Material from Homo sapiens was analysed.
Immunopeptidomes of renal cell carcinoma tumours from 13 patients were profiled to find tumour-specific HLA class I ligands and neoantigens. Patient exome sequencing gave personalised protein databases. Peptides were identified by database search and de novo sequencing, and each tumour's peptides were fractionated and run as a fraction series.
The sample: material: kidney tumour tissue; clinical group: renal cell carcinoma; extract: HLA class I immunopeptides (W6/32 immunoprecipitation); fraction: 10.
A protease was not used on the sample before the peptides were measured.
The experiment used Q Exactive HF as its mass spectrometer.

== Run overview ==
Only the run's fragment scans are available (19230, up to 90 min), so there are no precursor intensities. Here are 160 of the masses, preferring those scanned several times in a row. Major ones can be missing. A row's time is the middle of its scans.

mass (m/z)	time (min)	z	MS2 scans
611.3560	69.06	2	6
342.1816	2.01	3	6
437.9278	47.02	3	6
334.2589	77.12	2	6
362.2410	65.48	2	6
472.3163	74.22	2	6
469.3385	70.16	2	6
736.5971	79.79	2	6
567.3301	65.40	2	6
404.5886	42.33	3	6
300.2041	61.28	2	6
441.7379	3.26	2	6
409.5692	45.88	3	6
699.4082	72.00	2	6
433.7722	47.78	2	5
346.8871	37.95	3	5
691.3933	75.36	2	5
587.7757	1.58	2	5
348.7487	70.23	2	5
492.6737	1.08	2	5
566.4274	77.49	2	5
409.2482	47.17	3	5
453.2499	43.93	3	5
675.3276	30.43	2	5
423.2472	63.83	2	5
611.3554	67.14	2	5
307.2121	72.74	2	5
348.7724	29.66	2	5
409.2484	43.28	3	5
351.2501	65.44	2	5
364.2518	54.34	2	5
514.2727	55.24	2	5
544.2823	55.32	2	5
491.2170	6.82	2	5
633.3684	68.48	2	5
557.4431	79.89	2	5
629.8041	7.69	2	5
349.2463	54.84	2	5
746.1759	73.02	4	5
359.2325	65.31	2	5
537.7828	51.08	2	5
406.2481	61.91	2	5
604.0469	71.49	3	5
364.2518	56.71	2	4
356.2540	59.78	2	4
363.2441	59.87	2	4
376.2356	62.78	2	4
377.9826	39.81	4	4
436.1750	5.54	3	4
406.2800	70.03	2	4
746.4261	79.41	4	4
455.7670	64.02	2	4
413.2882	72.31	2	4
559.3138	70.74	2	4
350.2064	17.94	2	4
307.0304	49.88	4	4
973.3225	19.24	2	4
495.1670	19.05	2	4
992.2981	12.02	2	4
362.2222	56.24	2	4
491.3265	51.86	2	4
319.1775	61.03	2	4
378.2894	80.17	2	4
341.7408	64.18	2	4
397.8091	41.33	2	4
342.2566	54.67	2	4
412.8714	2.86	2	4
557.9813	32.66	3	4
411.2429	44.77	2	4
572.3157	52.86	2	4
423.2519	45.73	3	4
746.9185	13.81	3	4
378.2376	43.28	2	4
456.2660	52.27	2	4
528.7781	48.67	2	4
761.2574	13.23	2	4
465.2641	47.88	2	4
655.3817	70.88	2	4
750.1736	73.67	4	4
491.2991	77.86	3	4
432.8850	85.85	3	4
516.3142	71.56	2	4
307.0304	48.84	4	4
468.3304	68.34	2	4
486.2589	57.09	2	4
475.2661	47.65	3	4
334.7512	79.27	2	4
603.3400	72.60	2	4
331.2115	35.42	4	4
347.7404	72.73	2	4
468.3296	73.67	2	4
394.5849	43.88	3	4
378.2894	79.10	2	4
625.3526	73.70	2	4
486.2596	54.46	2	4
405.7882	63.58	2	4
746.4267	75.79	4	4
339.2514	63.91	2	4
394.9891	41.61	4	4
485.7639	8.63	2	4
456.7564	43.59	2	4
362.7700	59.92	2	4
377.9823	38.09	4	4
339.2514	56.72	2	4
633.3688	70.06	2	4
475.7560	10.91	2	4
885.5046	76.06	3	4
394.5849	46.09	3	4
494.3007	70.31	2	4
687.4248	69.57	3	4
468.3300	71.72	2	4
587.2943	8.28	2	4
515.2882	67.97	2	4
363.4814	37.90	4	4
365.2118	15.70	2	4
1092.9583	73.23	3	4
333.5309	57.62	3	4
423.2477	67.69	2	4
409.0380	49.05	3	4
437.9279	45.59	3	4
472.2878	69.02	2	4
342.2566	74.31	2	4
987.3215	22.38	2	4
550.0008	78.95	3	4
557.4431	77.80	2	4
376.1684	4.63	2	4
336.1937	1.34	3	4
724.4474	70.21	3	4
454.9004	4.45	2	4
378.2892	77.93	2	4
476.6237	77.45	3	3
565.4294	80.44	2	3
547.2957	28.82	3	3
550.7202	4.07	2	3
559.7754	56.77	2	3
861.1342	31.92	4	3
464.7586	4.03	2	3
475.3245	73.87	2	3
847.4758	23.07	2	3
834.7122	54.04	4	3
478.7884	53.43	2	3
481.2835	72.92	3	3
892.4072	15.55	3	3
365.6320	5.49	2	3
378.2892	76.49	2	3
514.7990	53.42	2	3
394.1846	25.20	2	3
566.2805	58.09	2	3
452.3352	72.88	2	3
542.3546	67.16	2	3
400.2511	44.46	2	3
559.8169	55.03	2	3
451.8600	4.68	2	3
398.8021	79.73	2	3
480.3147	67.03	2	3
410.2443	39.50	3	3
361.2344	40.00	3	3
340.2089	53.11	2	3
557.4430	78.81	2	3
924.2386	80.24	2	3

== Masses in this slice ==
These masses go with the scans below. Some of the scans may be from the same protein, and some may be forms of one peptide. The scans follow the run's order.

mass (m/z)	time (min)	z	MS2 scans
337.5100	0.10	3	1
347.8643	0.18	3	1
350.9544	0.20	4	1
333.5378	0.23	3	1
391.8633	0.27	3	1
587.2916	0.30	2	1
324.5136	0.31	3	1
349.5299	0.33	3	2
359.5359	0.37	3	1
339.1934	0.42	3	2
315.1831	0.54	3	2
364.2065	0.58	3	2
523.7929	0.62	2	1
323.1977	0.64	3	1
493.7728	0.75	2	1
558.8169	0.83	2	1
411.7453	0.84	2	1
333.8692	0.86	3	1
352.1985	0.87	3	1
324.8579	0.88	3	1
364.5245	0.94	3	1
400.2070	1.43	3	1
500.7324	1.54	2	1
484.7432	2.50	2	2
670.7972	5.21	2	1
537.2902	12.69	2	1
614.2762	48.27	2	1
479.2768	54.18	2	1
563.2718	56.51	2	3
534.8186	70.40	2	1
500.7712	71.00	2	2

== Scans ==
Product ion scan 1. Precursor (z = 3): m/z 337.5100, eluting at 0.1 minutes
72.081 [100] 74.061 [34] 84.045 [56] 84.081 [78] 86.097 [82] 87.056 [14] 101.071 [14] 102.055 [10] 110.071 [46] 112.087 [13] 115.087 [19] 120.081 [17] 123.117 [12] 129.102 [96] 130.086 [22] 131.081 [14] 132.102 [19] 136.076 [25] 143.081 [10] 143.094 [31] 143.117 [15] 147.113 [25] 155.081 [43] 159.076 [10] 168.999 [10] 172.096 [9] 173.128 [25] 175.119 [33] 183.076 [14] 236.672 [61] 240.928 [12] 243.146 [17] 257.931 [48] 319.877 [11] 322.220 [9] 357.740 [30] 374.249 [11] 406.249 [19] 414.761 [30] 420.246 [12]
Best hit: VTDKGSFEK (30%)
Ion assignments:
| m/z | ion |
|---|---|
| 147.113 | y1 |
| 74.061 | y1++ |
| 129.102 | y1-H2O |
| 130.086 | y1-NH3 |
| 173.128 | a2 |
| 72.081 | immonium V |
| 84.045 | immonium E-H2O |
| 84.081 | immonium K-NH3 |
| 102.055 | immonium E |
| 120.081 | immonium F |

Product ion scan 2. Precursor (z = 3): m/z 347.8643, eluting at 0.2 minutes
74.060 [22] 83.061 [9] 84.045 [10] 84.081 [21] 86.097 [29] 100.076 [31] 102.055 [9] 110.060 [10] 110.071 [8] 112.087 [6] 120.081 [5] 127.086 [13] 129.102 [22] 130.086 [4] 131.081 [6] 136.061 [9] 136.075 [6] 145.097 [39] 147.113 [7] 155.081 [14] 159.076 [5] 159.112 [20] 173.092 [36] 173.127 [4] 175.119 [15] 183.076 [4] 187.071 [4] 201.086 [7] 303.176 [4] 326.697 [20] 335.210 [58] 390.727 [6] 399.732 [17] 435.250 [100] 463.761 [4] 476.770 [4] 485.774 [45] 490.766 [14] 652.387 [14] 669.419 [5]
Best hit: AETARRLAGP (95%)
Ion assignments:
| m/z | ion |
|---|---|
| 173.092 | y2 |
| 669.419 | y6 |
| 335.210 | y6++ |
| 485.774 | y9++ |
| 201.086 | b2 |
| 399.732 | b7++ |
| 435.250 | b8++ |
| 463.761 | b9++ |
| 155.081 | y2-H2O |
| 652.387 | y6-NH3 |
| 326.697 | y6-NH3++ |
| 476.770 | y9-H2O++ |
| 183.076 | b2-H2O |
| 390.727 | b7-H2O++ |
| 74.060 | immonium T |
| 84.045 | immonium E-H2O |
| 86.097 | immonium L/I |
| 102.055 | immonium E |
| 112.087 | immonium R-NH3 |

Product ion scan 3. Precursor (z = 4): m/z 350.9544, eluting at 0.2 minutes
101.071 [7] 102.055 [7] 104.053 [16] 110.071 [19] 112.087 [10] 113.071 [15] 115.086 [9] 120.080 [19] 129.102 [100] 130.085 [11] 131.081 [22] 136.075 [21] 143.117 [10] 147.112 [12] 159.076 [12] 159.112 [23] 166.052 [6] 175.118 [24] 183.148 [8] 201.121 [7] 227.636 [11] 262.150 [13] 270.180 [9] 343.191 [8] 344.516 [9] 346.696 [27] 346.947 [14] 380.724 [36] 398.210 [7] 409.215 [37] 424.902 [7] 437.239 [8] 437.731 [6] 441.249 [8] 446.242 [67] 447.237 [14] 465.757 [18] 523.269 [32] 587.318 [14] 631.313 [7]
Best hit: KVKDLDNRGLSR (99%)
Ion assignments:
| m/z | ion |
|---|---|
| 175.118 | y1 |
| 262.150 | y2 |
| 409.215 | y7++ |
| 465.757 | y8++ |
| 523.269 | y9++ |
| 587.318 | y10++ |
| 424.902 | y11+++ |
| 343.191 | y6-NH3++ |
| 227.636 | b4-NH3++ |
| 346.696 | p-NH3++++ |
| 112.087 | immonium R-NH3 |
| 346.947 | p-NH3++++ iso1 |

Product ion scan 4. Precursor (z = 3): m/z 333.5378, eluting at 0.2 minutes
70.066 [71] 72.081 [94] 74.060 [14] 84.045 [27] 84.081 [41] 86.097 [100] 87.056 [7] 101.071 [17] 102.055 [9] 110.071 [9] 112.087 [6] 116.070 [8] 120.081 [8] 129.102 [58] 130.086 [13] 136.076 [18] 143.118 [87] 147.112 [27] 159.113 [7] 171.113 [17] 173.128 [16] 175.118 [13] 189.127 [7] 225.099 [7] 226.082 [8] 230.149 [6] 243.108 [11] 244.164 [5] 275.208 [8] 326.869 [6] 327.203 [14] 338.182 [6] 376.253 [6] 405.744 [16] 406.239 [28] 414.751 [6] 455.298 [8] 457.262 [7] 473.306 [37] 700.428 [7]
Best hit: AVQNLPTKK (99%)
Ion assignments:
| m/z | ion |
|---|---|
| 147.112 | y1 |
| 74.060 | y1++ |
| 275.208 | y2 |
| 376.253 | y3 |
| 473.306 | y4 |
| 700.428 | y6 |
| 414.751 | y7++ |
| 171.113 | b2 |
| 129.102 | y1-H2O |
| 130.086 | y1-NH3 |
| 455.298 | y4-H2O |
| 405.744 | y7-H2O++ |
| 406.239 | y7-NH3++ |
| 143.118 | a2 |
| 230.149 | int. TK |
| 243.108 | int. QN |
| 327.203 | int. PTK |
| 70.066 | immonium P |
| 72.081 | immonium V |
| 84.045 | immonium Q-NH3 |
| 84.081 | immonium K-NH3 |
| 86.097 | immonium L/I |
| 87.056 | immonium N |
| 101.071 | immonium Q |

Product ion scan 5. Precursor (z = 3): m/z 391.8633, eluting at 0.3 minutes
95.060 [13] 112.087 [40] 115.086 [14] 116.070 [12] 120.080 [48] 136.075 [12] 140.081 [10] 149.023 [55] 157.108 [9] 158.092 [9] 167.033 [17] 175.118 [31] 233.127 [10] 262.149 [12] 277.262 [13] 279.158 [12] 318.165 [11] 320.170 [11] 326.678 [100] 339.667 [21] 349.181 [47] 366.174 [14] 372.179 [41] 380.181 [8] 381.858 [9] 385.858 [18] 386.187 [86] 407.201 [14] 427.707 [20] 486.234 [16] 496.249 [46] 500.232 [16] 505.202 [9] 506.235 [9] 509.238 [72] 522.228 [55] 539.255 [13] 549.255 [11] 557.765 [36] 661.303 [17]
Best hit: RYSDRFSSR (99%)
Ion assignments:
| m/z | ion |
|---|---|
| 175.118 | y1 |
| 262.149 | y2 |
| 349.181 | y3 |
| 496.249 | y4 |
| 326.678 | y5++ |
| 427.707 | y7++ |
| 509.238 | y8++ |
| 320.170 | b2 |
| 407.201 | b3 |
| 522.228 | b4 |
| 339.667 | b5++ |
| 500.232 | b8++ |
| 157.108 | y1-H2O |
| 158.092 | y1-NH3 |
| 318.165 | y5-NH3++ |
| 505.202 | b4-NH3 |
| 661.303 | b5-NH3 |
| 385.858 | p-H2O+++ |
| 386.187 | p-NH3+++ |
| 506.235 | int. SDRF |
| 112.087 | immonium R-NH3 |
| 120.080 | immonium F |
| 136.075 | immonium Y |

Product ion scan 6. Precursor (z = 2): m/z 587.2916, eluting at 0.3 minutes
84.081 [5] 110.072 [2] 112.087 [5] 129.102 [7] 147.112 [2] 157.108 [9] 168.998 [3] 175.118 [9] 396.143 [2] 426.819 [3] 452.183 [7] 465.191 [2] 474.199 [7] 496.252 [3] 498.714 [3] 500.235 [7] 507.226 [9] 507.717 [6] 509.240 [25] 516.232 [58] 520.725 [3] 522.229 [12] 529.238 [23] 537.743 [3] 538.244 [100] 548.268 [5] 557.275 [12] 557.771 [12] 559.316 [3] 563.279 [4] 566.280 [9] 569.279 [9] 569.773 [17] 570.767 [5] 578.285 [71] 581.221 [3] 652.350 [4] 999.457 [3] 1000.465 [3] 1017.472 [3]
The same neutral mass as scan 5, at another charge and at about the same time. The peaks in common include that scan's b4, b8++, y1, y4 and y8++.
Best hit: RYSDRFSSR (95%)
Ion assignments:
| m/z | ion |
|---|---|
| 175.118 | y1 |
| 496.252 | y4 |
| 652.350 | y5 |
| 1017.472 | y8 |
| 509.240 | y8++ |
| 522.229 | b4 |
| 999.457 | b8 |
| 500.235 | b8++ |
| 157.108 | y1-H2O |
| 578.285 | p-H2O++ |
| 112.087 | immonium R-NH3 |
| 1000.465 | b8 iso1 |

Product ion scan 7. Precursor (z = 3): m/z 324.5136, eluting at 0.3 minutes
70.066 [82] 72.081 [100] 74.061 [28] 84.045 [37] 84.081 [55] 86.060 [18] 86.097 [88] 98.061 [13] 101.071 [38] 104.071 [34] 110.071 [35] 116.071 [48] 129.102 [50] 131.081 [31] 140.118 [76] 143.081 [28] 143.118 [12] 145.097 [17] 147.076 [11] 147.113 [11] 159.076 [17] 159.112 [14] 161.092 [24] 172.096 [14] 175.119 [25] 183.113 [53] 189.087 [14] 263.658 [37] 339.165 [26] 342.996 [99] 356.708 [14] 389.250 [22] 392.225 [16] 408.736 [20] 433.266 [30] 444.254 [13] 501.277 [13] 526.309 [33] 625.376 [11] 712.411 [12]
Best hit: STASVHTLR (99%)
Ion assignments:
| m/z | ion |
|---|---|
| 175.119 | y1 |
| 389.250 | y3 |
| 526.309 | y4 |
| 263.658 | y4++ |
| 625.376 | y5 |
| 712.411 | y6 |
| 356.708 | y6++ |
| 392.225 | y7++ |
| 189.087 | b2 |
| 161.092 | a2 |
| 72.081 | immonium V |
| 74.061 | immonium T |
| 86.097 | immonium L/I |
| 110.071 | immonium H |

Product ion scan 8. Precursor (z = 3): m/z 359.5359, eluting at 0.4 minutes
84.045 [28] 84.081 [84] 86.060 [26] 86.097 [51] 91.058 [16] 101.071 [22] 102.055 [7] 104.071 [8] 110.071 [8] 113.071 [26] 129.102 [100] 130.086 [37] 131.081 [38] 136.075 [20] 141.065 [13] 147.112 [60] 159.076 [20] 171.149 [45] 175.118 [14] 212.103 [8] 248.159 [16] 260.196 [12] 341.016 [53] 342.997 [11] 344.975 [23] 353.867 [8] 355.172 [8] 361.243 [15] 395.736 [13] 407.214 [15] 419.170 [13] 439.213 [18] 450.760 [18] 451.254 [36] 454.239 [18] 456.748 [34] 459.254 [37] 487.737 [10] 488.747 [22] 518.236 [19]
Best hit: GTQSDKVTLK (99%)
Ion assignments:
| m/z | ion |
|---|---|
| 147.112 | y1 |
| 260.196 | y2 |
| 361.243 | y3 |
| 395.736 | y7++ |
| 159.076 | b2 |
| 129.102 | y1-H2O |
| 130.086 | y1-NH3 |
| 450.760 | y8-H2O++ |
| 451.254 | y8-NH3++ |
| 141.065 | b2-H2O |
| 131.081 | a2 |
| 84.045 | immonium Q-NH3 |
| 84.081 | immonium K-NH3 |
| 86.097 | immonium L/I |
| 101.071 | immonium Q |

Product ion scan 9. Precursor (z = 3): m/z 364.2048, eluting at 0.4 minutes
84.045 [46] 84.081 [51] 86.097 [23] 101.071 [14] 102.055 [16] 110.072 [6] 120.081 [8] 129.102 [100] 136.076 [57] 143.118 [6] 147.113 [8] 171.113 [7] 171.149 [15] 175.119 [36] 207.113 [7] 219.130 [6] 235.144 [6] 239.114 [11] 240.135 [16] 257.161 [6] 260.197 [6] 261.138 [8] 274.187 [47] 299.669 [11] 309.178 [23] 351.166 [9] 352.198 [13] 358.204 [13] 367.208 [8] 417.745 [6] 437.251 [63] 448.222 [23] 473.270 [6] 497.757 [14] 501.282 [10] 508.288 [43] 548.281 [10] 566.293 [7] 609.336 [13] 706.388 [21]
Best hit: QQKPTAYVR (99%)
Ion assignments:
| m/z | ion |
|---|---|
| 175.119 | y1 |
| 274.187 | y2 |
| 437.251 | y3 |
| 219.130 | y3++ |
| 508.288 | y4 |
| 609.336 | y5 |
| 706.388 | y6 |
| 417.745 | y7++ |
| 257.161 | y2-NH3 |
| 239.114 | b2-H2O |
| 367.208 | b3-H2O |
| 566.293 | b5-NH3 |
| 101.071 | a1 |
| 358.204 | p-H2O+++ |
| 84.045 | immonium Q-NH3 |
| 84.081 | immonium K-NH3 |
| 136.076 | immonium Y |

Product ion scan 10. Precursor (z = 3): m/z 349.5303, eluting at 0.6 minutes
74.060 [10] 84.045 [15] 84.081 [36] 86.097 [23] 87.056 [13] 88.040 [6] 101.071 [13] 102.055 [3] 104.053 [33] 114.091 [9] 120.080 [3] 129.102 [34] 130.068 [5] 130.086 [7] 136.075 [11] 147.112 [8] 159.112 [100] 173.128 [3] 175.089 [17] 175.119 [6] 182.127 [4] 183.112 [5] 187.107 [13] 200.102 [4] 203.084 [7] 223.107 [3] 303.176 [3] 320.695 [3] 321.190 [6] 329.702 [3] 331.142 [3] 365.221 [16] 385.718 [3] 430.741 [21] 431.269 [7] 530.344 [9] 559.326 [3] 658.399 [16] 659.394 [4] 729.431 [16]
Best hit: SVMAQVRQK (99%)
Ion assignments:
| m/z | ion |
|---|---|
| 147.112 | y1 |
| 74.060 | y1++ |
| 431.269 | y3 |
| 530.344 | y4 |
| 658.399 | y5 |
| 329.702 | y5++ |
| 729.431 | y6 |
| 365.221 | y6++ |
| 430.741 | y7++ |
| 187.107 | b2 |
| 129.102 | y1-H2O |
| 130.086 | y1-NH3 |
| 321.190 | y5-NH3++ |
| 159.112 | a2 |
| 175.089 | int. MA-CO |
| 200.102 | int. AQ |
| 203.084 | int. MA |
| 331.142 | int. MAQ |
| 84.045 | immonium Q-NH3 |
| 84.081 | immonium K-NH3 |
| 101.071 | immonium Q |
| 104.053 | immonium M |

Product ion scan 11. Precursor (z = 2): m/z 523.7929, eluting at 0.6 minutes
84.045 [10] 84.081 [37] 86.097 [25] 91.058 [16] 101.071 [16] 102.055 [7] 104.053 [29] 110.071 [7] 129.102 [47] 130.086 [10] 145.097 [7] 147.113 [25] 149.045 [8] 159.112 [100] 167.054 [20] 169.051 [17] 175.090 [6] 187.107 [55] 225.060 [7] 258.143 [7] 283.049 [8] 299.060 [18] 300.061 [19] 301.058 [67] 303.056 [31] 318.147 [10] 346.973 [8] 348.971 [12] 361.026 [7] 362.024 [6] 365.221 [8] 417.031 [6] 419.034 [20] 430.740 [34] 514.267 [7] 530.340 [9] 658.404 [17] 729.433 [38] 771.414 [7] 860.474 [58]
Same neutral mass as scan 10, in a different charge state and at about the same time. Shared peaks include that scan's b2, y1, y4, y5, y6, y6++ and y7++.
Best hit: SVMAQVRQK (98%)
Ion assignments:
| m/z | ion |
|---|---|
| 147.113 | y1 |
| 530.340 | y4 |
| 658.404 | y5 |
| 729.433 | y6 |
| 365.221 | y6++ |
| 860.474 | y7 |
| 430.740 | y7++ |
| 187.107 | b2 |
| 318.147 | b3 |
| 129.102 | y1-H2O |
| 130.086 | y1-NH3 |
| 258.143 | y2-NH3 |
| 159.112 | a2 |
| 84.045 | immonium Q-NH3 |
| 84.081 | immonium K-NH3 |
| 101.071 | immonium Q |
| 104.053 | immonium M |

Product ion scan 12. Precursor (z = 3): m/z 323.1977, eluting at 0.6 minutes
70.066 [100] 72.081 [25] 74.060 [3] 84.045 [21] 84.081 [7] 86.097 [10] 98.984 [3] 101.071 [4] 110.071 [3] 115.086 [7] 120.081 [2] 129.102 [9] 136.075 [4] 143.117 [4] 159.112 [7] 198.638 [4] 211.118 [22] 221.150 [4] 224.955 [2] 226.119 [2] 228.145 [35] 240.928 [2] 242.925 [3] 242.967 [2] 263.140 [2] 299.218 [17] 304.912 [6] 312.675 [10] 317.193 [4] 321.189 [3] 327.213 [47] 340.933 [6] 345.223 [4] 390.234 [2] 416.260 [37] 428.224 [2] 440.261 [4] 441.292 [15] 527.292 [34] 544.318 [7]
Best hit: ARVPQARAV (95%)
Ion assignments:
| m/z | ion |
|---|---|
| 345.223 | y3 |
| 416.260 | y4 |
| 544.318 | y5 |
| 321.189 | y6++ |
| 228.145 | b2 |
| 327.213 | b3 |
| 390.234 | b7++ |
| 527.292 | y5-NH3 |
| 312.675 | y6-NH3++ |
| 440.261 | y8-NH3++ |
| 211.118 | b2-NH3 |
| 299.218 | a3 |
| 317.193 | p-H2O+++ |
| 226.119 | int. PQ |
| 70.066 | immonium P |
| 72.081 | immonium V |
| 84.045 | immonium Q-NH3 |
| 101.071 | immonium Q |

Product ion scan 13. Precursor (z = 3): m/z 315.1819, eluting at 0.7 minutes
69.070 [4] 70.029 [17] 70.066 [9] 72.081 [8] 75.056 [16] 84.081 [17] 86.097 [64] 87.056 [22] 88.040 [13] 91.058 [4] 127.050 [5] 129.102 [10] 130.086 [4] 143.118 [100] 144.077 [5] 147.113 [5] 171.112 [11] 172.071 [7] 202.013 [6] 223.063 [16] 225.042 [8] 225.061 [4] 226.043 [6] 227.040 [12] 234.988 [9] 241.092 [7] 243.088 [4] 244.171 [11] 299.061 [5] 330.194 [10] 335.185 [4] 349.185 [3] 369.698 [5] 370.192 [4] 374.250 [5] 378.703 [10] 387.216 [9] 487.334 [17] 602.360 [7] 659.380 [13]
Best hit: GINGDIRAK (99%)
Ion assignments:
| m/z | ion |
|---|---|
| 147.113 | y1 |
| 374.250 | y3 |
| 487.334 | y4 |
| 244.171 | y4++ |
| 602.360 | y5 |
| 659.380 | y6 |
| 330.194 | y6++ |
| 387.216 | y7++ |
| 171.112 | b2 |
| 129.102 | y1-H2O |
| 130.086 | y1-NH3 |
| 378.703 | y7-NH3++ |
| 143.118 | a2 |
| 144.077 | int. NG-CO |
| 172.071 | int. NG |
| 84.081 | immonium K-NH3 |
| 86.097 | immonium L/I |
| 87.056 | immonium N |
| 88.040 | immonium D |

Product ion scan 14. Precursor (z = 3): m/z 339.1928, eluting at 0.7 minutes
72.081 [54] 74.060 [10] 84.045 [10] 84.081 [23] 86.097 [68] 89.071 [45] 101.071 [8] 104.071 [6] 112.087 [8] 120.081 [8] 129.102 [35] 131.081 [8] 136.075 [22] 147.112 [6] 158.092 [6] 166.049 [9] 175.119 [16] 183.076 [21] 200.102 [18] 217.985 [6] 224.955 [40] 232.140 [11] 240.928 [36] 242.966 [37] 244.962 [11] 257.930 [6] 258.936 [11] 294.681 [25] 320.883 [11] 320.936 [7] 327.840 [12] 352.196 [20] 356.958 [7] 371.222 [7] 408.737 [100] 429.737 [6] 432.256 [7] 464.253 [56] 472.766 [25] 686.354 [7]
Best hit: AQLDRTVGR (99%)
Ion assignments:
| m/z | ion |
|---|---|
| 175.119 | y1 |
| 232.140 | y2 |
| 432.256 | y4 |
| 294.681 | y5++ |
| 352.196 | y6++ |
| 408.737 | y7++ |
| 472.766 | y8++ |
| 200.102 | b2 |
| 158.092 | y1-NH3 |
| 686.354 | y6-NH3 |
| 464.253 | y8-NH3++ |
| 183.076 | b2-NH3 |
| 72.081 | immonium V |
| 74.060 | immonium T |
| 84.045 | immonium Q-NH3 |
| 86.097 | immonium L/I |
| 101.071 | immonium Q |
| 112.087 | immonium R-NH3 |

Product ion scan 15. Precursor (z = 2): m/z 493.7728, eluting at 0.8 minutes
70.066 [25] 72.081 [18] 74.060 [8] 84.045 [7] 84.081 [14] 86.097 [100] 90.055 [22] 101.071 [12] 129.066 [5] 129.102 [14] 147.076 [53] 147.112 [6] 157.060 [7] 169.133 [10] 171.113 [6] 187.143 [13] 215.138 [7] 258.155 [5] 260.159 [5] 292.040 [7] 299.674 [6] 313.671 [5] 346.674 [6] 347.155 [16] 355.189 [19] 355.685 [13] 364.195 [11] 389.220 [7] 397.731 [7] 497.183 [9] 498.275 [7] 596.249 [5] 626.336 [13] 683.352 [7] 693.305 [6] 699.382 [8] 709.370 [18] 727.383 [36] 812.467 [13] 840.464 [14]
Best hit: VRNQQTIGA (80%)
Ion assignments:
| m/z | ion |
|---|---|
| 90.055 | y1 |
| 147.076 | y2 |
| 260.159 | y3 |
| 498.275 | b4 |
| 626.336 | b5 |
| 313.671 | b5++ |
| 727.383 | b6 |
| 364.195 | b6++ |
| 840.464 | b7 |
| 129.066 | y2-H2O |
| 709.370 | b6-H2O |
| 355.189 | b6-H2O++ |
| 355.685 | b6-NH3++ |
| 812.467 | a7 |
| 171.113 | int. IG |
| 187.143 | int. TI-CO |
| 215.138 | int. TI |
| 72.081 | immonium V |
| 74.060 | immonium T |
| 84.045 | immonium Q-NH3 |
| 86.097 | immonium L/I |
| 101.071 | immonium Q |

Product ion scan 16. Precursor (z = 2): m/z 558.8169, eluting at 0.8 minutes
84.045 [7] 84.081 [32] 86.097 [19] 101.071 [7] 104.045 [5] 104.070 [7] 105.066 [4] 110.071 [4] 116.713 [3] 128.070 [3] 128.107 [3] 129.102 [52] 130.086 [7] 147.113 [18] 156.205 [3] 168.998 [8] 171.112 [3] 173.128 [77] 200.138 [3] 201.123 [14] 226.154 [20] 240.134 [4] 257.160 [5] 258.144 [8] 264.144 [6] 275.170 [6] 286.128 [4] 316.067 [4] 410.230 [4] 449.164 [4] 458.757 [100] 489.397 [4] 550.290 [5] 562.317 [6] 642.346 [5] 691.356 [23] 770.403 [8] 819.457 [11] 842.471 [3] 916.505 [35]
Best hit: SIPKESSIQK (99%)
Ion assignments:
| m/z | ion |
|---|---|
| 147.113 | y1 |
| 275.170 | y2 |
| 562.317 | y5 |
| 691.356 | y6 |
| 819.457 | y7 |
| 410.230 | y7++ |
| 916.505 | y8 |
| 458.757 | y8++ |
| 201.123 | b2 |
| 642.346 | b6 |
| 842.471 | b8 |
| 129.102 | y1-H2O |
| 130.086 | y1-NH3 |
| 257.160 | y2-H2O |
| 258.144 | y2-NH3 |
| 173.128 | a2 |
| 226.154 | int. PK |
| 84.045 | immonium E-H2O |
| 84.081 | immonium K-NH3 |
| 86.097 | immonium L/I |
| 101.071 | immonium Q |

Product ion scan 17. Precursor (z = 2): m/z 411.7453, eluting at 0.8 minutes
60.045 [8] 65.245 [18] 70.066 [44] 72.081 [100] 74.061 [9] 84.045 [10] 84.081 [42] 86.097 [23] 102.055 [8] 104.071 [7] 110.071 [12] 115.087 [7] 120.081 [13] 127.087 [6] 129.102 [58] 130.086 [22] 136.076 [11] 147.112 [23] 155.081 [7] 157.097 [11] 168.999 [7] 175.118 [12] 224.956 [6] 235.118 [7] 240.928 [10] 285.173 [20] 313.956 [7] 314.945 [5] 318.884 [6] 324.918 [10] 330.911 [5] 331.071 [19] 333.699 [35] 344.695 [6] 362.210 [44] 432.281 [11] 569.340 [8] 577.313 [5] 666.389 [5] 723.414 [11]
Best hit: VGPHLTAK (80%)
Ion assignments:
| m/z | ion |
|---|---|
| 147.112 | y1 |
| 432.281 | y4 |
| 569.340 | y5 |
| 285.173 | y5++ |
| 666.389 | y6 |
| 333.699 | y6++ |
| 723.414 | y7 |
| 362.210 | y7++ |
| 157.097 | b2 |
| 130.086 | y1-NH3 |
| 129.102 | a2 |
| 127.087 | int. GP-CO |
| 155.081 | int. GP |
| 235.118 | int. PH |
| 70.066 | immonium P |
| 72.081 | immonium V |
| 74.061 | immonium T |
| 84.081 | immonium K-NH3 |
| 86.097 | immonium L/I |
| 110.071 | immonium H |

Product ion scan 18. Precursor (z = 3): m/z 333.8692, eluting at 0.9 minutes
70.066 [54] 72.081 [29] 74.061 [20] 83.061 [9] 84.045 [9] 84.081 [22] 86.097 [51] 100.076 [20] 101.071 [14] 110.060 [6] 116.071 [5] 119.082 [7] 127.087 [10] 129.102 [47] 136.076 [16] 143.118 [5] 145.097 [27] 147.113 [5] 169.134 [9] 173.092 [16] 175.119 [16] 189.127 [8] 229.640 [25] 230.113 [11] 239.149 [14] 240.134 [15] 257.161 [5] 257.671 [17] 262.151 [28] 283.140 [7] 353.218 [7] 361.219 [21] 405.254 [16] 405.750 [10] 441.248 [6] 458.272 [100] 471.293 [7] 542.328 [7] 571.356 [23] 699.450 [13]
Best hit: ATQKLPVSR (99%)
Ion assignments:
| m/z | ion |
|---|---|
| 175.119 | y1 |
| 262.151 | y2 |
| 361.219 | y3 |
| 458.272 | y4 |
| 229.640 | y4++ |
| 571.356 | y5 |
| 699.450 | y6 |
| 173.092 | b2 |
| 542.328 | b5 |
| 441.248 | y4-NH3 |
| 405.254 | y7-H2O++ |
| 405.750 | y7-NH3++ |
| 283.140 | b3-H2O |
| 145.097 | a2 |
| 230.113 | int. TQ |
| 257.161 | int. QK |
| 471.293 | int. TQKL |
| 70.066 | immonium P |
| 72.081 | immonium V |
| 74.061 | immonium T |
| 84.045 | immonium Q-NH3 |
| 84.081 | immonium K-NH3 |
| 86.097 | immonium L/I |
| 101.071 | immonium Q |

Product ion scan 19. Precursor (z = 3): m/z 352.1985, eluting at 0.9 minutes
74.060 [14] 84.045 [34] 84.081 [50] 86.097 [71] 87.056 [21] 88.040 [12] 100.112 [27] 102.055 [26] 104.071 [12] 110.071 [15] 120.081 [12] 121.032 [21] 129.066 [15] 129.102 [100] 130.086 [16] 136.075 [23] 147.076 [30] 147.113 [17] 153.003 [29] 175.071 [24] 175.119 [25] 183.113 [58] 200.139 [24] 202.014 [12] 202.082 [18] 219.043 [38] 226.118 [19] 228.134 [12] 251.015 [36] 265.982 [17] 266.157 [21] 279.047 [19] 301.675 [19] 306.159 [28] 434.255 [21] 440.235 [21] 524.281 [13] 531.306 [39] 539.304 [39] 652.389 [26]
Best hit: [Gln->pyro-Glu]-QVNKAPKMR (98%)
Ion assignments:
| m/z | ion |
|---|---|
| 175.119 | y1 |
| 306.159 | y2 |
| 434.255 | y3 |
| 531.306 | y4 |
| 266.157 | y4++ |
| 301.675 | y5++ |
| 524.281 | b5 |
| 84.045 | a1 |
| 183.113 | a2 |
| 84.081 | immonium K-NH3 |
| 87.056 | immonium N |

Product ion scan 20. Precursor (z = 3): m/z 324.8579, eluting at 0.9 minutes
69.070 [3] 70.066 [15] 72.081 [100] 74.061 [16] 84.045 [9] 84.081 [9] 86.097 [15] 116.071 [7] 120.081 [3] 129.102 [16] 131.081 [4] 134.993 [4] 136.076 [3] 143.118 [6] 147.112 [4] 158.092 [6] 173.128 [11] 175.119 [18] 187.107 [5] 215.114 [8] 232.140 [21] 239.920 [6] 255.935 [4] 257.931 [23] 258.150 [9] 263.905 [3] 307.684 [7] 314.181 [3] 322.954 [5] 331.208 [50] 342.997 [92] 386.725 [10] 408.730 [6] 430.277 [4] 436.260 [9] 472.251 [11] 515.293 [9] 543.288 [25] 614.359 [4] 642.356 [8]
Best hit: TVRDAVVGR (99%)
Ion assignments:
| m/z | ion |
|---|---|
| 175.119 | y1 |
| 232.140 | y2 |
| 331.208 | y3 |
| 430.277 | y4 |
| 386.725 | y7++ |
| 258.150 | y7+++ |
| 436.260 | y8++ |
| 472.251 | b4 |
| 543.288 | b5 |
| 642.356 | b6 |
| 158.092 | y1-NH3 |
| 215.114 | y2-NH3 |
| 314.181 | y3-NH3 |
| 74.061 | a1 |
| 173.128 | a2 |
| 515.293 | a5 |
| 614.359 | a6 |
| 72.081 | immonium V |

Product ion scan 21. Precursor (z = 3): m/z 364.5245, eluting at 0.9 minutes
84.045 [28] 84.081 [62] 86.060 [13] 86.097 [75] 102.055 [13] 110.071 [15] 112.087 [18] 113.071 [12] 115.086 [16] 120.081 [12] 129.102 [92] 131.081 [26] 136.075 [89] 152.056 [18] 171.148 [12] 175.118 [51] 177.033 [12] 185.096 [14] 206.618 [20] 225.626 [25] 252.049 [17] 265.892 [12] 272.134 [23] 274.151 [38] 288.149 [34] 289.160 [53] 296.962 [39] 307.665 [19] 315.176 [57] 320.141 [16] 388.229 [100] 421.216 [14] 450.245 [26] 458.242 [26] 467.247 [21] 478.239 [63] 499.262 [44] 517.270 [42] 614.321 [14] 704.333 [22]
Best hit: GTRYPEVNR (99%)
Ion assignments:
| m/z | ion |
|---|---|
| 175.118 | y1 |
| 289.160 | y2 |
| 388.229 | y3 |
| 517.270 | y4 |
| 614.321 | y5 |
| 307.665 | y5++ |
| 467.247 | y7++ |
| 315.176 | b3 |
| 478.239 | b4 |
| 288.149 | b5++ |
| 704.333 | b6 |
| 272.134 | y2-NH3 |
| 499.262 | y4-H2O |
| 458.242 | y7-H2O++ |
| 131.081 | a2 |
| 450.245 | a4 |
| 421.216 | int. TRY |
| 84.045 | immonium E-H2O |
| 102.055 | immonium E |
| 112.087 | immonium R-NH3 |
| 136.075 | immonium Y |

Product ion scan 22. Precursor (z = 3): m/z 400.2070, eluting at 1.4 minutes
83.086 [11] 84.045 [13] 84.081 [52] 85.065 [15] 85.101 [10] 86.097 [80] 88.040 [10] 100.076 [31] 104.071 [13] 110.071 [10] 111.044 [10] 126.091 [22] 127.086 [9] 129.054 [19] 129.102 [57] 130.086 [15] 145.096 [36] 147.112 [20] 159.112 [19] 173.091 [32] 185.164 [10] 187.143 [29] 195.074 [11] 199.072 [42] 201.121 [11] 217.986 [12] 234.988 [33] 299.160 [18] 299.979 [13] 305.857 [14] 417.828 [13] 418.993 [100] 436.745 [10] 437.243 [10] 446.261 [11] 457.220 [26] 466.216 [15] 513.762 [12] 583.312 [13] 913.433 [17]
Best hit: ATIDSQHGIEK (90%)
Ion assignments:
| m/z | ion |
|---|---|
| 147.112 | y1 |
| 446.261 | y4 |
| 583.312 | y5 |
| 913.433 | y8 |
| 457.220 | y8++ |
| 513.762 | y9++ |
| 173.091 | b2 |
| 129.102 | y1-H2O |
| 130.086 | y1-NH3 |
| 145.096 | a2 |
| 84.045 | immonium E-H2O |
| 84.081 | immonium K-NH3 |
| 86.097 | immonium L/I |
| 88.040 | immonium D |
| 110.071 | immonium H |

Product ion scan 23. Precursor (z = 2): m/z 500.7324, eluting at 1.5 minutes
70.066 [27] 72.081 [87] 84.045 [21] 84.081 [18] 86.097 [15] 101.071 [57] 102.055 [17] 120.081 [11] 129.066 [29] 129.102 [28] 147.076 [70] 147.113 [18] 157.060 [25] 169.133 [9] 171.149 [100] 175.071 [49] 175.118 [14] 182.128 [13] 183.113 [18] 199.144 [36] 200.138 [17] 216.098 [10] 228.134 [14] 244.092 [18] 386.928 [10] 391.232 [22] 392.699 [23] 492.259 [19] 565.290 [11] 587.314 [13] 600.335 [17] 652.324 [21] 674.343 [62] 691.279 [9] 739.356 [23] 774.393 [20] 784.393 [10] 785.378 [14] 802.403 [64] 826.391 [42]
Best hit: SSSSSSSPFK (95%)
Ion assignments:
| m/z | ion |
|---|---|
| 147.113 | y1 |
| 391.232 | y3 |
| 565.290 | y5 |
| 652.324 | y6 |
| 739.356 | y7 |
| 826.391 | y8 |
| 175.071 | b2 |
| 129.102 | y1-H2O |
| 157.060 | b2-H2O |
| 244.092 | b3-H2O |
| 147.076 | a2 |
| 70.066 | immonium P |
| 84.081 | immonium K-NH3 |
| 120.081 | immonium F |

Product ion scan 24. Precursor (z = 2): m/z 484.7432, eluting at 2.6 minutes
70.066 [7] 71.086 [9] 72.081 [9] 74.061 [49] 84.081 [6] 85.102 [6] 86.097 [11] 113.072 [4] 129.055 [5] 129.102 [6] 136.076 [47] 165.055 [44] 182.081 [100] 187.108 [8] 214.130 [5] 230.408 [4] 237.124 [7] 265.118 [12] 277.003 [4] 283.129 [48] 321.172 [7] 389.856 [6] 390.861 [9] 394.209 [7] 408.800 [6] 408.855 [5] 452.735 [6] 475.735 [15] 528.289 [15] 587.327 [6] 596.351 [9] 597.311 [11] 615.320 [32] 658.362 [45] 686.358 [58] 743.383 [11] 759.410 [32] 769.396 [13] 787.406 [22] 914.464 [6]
Best hit: GRISNSATY (85%)
Ion assignments:
| m/z | ion |
|---|---|
| 182.081 | y1 |
| 283.129 | y2 |
| 214.130 | b2 |
| 528.289 | b5 |
| 615.320 | b6 |
| 686.358 | b7 |
| 787.406 | b8 |
| 394.209 | b8++ |
| 265.118 | y2-H2O |
| 597.311 | b6-H2O |
| 769.396 | b8-H2O |
| 587.327 | a6 |
| 658.362 | a7 |
| 759.410 | a8 |
| 475.735 | p-H2O++ |
| 74.061 | immonium T |
| 86.097 | immonium L/I |
| 136.076 | immonium Y |

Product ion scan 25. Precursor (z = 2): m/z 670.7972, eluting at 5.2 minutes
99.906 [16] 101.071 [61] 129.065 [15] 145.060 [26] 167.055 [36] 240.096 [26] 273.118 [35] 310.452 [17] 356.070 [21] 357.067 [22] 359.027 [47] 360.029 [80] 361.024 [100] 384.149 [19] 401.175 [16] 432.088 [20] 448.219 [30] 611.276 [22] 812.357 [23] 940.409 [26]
Best hit: SGQQQSNYGPM[Oxidation]K (98%)
Ion assignments:
| m/z | ion |
|---|---|
| 448.219 | y4 |
| 611.276 | y5 |
| 812.357 | y7 |
| 940.409 | y8 |
| 145.060 | b2 |
| 273.118 | b3 |
| 401.175 | b4 |
| 384.149 | b4-NH3 |
| 101.071 | immonium Q |

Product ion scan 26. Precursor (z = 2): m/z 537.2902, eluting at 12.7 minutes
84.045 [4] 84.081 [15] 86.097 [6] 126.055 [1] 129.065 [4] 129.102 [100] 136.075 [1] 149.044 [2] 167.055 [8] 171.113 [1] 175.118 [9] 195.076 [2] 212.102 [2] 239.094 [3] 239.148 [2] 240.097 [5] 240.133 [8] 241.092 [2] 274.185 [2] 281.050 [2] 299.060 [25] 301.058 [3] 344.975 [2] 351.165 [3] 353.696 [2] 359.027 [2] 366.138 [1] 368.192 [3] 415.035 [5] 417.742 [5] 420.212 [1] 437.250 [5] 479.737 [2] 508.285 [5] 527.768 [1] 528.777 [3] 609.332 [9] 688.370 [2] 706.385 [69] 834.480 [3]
Against scan 9, this peptide measures about 17.03 Da lighter. Shared peaks include scan 9's y1, y2, y3, y4, y5, y6 and y7++.
Best hit: [Gln->pyro-Glu]-QQKPTAYVR (99%)
Ion assignments:
| m/z | ion |
|---|---|
| 175.118 | y1 |
| 274.185 | y2 |
| 437.250 | y3 |
| 508.285 | y4 |
| 609.332 | y5 |
| 706.385 | y6 |
| 353.696 | y6++ |
| 834.480 | y7 |
| 417.742 | y7++ |
| 240.097 | b2 |
| 368.192 | b3 |
| 688.370 | y6-H2O |
| 351.165 | b3-NH3 |
| 84.045 | a1 |
| 212.102 | a2 |
| 528.777 | p-NH3++ |
| 84.081 | immonium K-NH3 |
| 136.075 | immonium Y |

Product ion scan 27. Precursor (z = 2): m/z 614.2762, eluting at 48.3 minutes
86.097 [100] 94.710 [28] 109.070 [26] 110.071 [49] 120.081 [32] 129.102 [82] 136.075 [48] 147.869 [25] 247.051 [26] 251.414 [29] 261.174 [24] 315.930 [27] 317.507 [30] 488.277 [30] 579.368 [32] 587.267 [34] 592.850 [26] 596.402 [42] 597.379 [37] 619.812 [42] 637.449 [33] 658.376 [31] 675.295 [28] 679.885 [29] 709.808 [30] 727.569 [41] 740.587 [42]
Best hit: unknown

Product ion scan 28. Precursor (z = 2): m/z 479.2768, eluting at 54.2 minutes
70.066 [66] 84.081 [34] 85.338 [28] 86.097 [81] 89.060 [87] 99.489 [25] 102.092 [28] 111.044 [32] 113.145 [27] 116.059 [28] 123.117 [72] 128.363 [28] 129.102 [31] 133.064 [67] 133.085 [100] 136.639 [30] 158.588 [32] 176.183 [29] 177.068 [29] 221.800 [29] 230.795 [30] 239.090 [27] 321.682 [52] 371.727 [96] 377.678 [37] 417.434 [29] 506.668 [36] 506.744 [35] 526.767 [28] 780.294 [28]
Best hit: unassigned

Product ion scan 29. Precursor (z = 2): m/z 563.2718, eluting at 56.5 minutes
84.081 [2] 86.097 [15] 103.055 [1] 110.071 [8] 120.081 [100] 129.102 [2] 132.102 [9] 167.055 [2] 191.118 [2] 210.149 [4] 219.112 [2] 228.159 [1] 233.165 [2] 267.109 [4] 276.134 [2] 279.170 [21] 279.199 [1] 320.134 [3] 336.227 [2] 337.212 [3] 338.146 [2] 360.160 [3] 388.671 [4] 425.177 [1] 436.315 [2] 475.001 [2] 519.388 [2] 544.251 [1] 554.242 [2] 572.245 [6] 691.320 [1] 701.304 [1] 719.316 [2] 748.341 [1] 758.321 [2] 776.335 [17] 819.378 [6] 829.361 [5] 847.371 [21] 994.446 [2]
Best hit: HEASFFGAFL (99%)
Ion assignments:
| m/z | ion |
|---|---|
| 132.102 | y1 |
| 279.170 | y2 |
| 267.109 | b2 |
| 338.146 | b3 |
| 425.177 | b4 |
| 572.245 | b5 |
| 719.316 | b6 |
| 360.160 | b6++ |
| 776.335 | b7 |
| 388.671 | b7++ |
| 847.371 | b8 |
| 994.446 | b9 |
| 320.134 | b3-H2O |
| 701.304 | b6-H2O |
| 758.321 | b7-H2O |
| 829.361 | b8-H2O |
| 544.251 | a5 |
| 691.320 | a6 |
| 748.341 | a7 |
| 819.378 | a8 |
| 191.118 | int. AF-CO |
| 219.112 | int. AF |
| 276.134 | int. FGA |
| 86.097 | immonium L/I |
| 110.071 | immonium H |
| 120.081 | immonium F |

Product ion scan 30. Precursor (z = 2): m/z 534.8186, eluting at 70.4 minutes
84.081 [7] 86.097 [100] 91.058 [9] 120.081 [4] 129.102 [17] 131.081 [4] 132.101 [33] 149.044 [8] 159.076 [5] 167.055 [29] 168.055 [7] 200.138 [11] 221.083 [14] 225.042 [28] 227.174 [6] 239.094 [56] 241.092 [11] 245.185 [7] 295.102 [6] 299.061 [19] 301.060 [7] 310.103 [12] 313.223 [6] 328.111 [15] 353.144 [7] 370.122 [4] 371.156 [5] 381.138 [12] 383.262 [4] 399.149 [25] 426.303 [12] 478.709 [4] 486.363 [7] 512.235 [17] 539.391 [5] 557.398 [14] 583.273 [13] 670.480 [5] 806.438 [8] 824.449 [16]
Best hit: [Gln->pyro-Glu]-QESALAKLLL (99%)
Ion assignments:
| m/z | ion |
|---|---|
| 132.101 | y1 |
| 245.185 | y2 |
| 486.363 | y4 |
| 557.398 | y5 |
| 670.480 | y6 |
| 328.111 | b3 |
| 399.149 | b4 |
| 512.235 | b5 |
| 583.273 | b6 |
| 824.449 | b8 |
| 227.174 | y2-H2O |
| 310.103 | b3-H2O |
| 381.138 | b4-H2O |
| 806.438 | b8-H2O |
| 371.156 | a4 |
| 131.081 | int. SA-CO |
| 159.076 | int. SA |
| 200.138 | int. AK |
| 313.223 | int. LAK |
| 426.303 | int. LAKL |
| 84.081 | immonium K-NH3 |
| 86.097 | immonium L/I |

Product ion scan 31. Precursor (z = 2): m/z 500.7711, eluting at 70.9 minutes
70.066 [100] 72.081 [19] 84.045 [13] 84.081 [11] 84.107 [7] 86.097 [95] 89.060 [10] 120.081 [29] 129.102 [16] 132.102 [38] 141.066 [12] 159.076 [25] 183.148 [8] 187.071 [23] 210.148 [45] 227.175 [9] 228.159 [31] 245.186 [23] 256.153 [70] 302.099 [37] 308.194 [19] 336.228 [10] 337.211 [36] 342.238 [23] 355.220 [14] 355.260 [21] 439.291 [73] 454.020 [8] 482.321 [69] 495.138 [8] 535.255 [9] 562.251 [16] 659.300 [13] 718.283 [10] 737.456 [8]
Best hit: GEDIFPPLL (99%)
Ion assignments:
| m/z | ion |
|---|---|
| 132.102 | y1 |
| 245.186 | y2 |
| 342.238 | y3 |
| 439.291 | y4 |
| 187.071 | b2 |
| 302.099 | b3 |
| 562.251 | b5 |
| 659.300 | b6 |
| 227.175 | y2-H2O |
| 159.076 | a2 |
| 308.194 | int. PPL |
| 70.066 | immonium P |
| 84.045 | immonium E-H2O |
| 86.097 | immonium L/I |
| 120.081 | immonium F |

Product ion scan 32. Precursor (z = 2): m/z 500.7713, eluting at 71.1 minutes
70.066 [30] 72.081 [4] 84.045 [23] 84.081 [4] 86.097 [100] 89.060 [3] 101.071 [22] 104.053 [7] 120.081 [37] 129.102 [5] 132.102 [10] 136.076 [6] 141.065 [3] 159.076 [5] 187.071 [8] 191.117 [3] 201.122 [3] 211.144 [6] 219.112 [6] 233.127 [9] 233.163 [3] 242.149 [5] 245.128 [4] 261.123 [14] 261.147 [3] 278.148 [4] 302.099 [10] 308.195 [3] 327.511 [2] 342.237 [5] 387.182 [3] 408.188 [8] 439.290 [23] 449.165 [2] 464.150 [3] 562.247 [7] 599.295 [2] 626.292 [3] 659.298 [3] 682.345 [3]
Same precursor as scan 31 and at about the same time. Shared peaks include scan 31's b2, b3, b5, b6, y1, y3 and y4.
Best hit: GEDIFPPLL (95%)
Ion assignments:
| m/z | ion |
|---|---|
| 132.102 | y1 |
| 342.237 | y3 |
| 439.290 | y4 |
| 187.071 | b2 |
| 302.099 | b3 |
| 562.247 | b5 |
| 659.298 | b6 |
| 159.076 | a2 |
| 211.144 | int. PL |
| 245.128 | int. FP |
| 308.195 | int. PPL |
| 70.066 | immonium P |
| 84.045 | immonium E-H2O |
| 86.097 | immonium L/I |
| 120.081 | immonium F |

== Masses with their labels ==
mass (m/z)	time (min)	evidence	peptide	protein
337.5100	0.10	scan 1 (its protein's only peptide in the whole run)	VTDKGSFEK (only a guess)	RRAD, if the peptide is right (rests on one peptide)
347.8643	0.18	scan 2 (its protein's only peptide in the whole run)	AETARRLAGP	ZFP92 (rests on one peptide)
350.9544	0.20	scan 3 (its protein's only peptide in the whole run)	KVKDLDNRGLSR	STT3A (rests on one peptide)
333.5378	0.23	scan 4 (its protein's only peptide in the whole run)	AVQNLPTKK	ARHGAP18 (rests on one peptide)
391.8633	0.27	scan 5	RYSDRFSSR	SRSF5
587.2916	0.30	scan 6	RYSDRFSSR	SRSF5
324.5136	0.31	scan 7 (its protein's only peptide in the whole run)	STASVHTLR	MLXIPL (rests on one peptide)
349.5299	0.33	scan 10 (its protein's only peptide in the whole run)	SVMAQVRQK	EDC4 (rests on one peptide)
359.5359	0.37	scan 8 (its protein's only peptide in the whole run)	GTQSDKVTLK	HDLBP (rests on one peptide)
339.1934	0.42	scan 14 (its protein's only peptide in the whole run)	AQLDRTVGR	MAP4K4 (or a close relative) (rests on one peptide)
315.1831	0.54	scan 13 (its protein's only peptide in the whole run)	GINGDIRAK	HNF4A (rests on one peptide)
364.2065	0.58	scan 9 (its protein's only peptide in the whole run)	QQKPTAYVR	AFF1 (or a close relative) (rests on one peptide)
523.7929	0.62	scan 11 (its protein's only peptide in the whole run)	SVMAQVRQK	EDC4 (rests on one peptide)
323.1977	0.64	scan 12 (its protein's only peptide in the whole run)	ARVPQARAV	PARP10 (rests on one peptide)
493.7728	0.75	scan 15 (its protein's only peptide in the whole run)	VRNQQTIGA (uncertain)	BZW1, if the peptide is right (rests on one peptide)
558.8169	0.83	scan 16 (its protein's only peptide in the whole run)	SIPKESSIQK	GALNT14 (rests on one peptide)
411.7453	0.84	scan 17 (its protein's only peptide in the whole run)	VGPHLTAK (uncertain)	TNFAIP8L1, if the peptide is right (rests on one peptide)
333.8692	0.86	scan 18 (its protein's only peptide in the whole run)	ATQKLPVSR	RAPH1 (rests on one peptide)
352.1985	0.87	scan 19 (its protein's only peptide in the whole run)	[Gln->pyro-Glu]-QVNKAPKMR	RPL17 (rests on one peptide)
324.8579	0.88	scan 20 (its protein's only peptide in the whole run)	TVRDAVVGR	ATL3 (rests on one peptide)
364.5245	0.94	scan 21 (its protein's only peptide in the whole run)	GTRYPEVNR	DAXX (rests on one peptide)
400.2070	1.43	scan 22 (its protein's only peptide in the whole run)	ATIDSQHGIEK	VWA5A (rests on one peptide)
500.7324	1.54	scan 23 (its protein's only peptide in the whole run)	SSSSSSSPFK	ERF (rests on one peptide)
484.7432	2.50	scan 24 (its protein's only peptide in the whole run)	GRISNSATY	PDLIM5 (rests on one peptide)
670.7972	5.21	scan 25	SGQQQSNYGPM[Oxidation]K	HNRNPA3
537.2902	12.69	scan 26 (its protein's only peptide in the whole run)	[Gln->pyro-Glu]-QQKPTAYVR	AFF1 (or a close relative) (rests on one peptide)
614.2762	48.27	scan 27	not assigned	-
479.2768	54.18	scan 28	not assigned	-
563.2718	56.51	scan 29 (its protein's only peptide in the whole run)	HEASFFGAFL	TNFSF10 (rests on one peptide)
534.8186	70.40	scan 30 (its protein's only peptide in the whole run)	[Gln->pyro-Glu]-QESALAKLLL	TMEM176A (rests on one peptide)
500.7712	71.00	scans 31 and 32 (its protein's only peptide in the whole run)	GEDIFPPLL	STAT6 (rests on one peptide)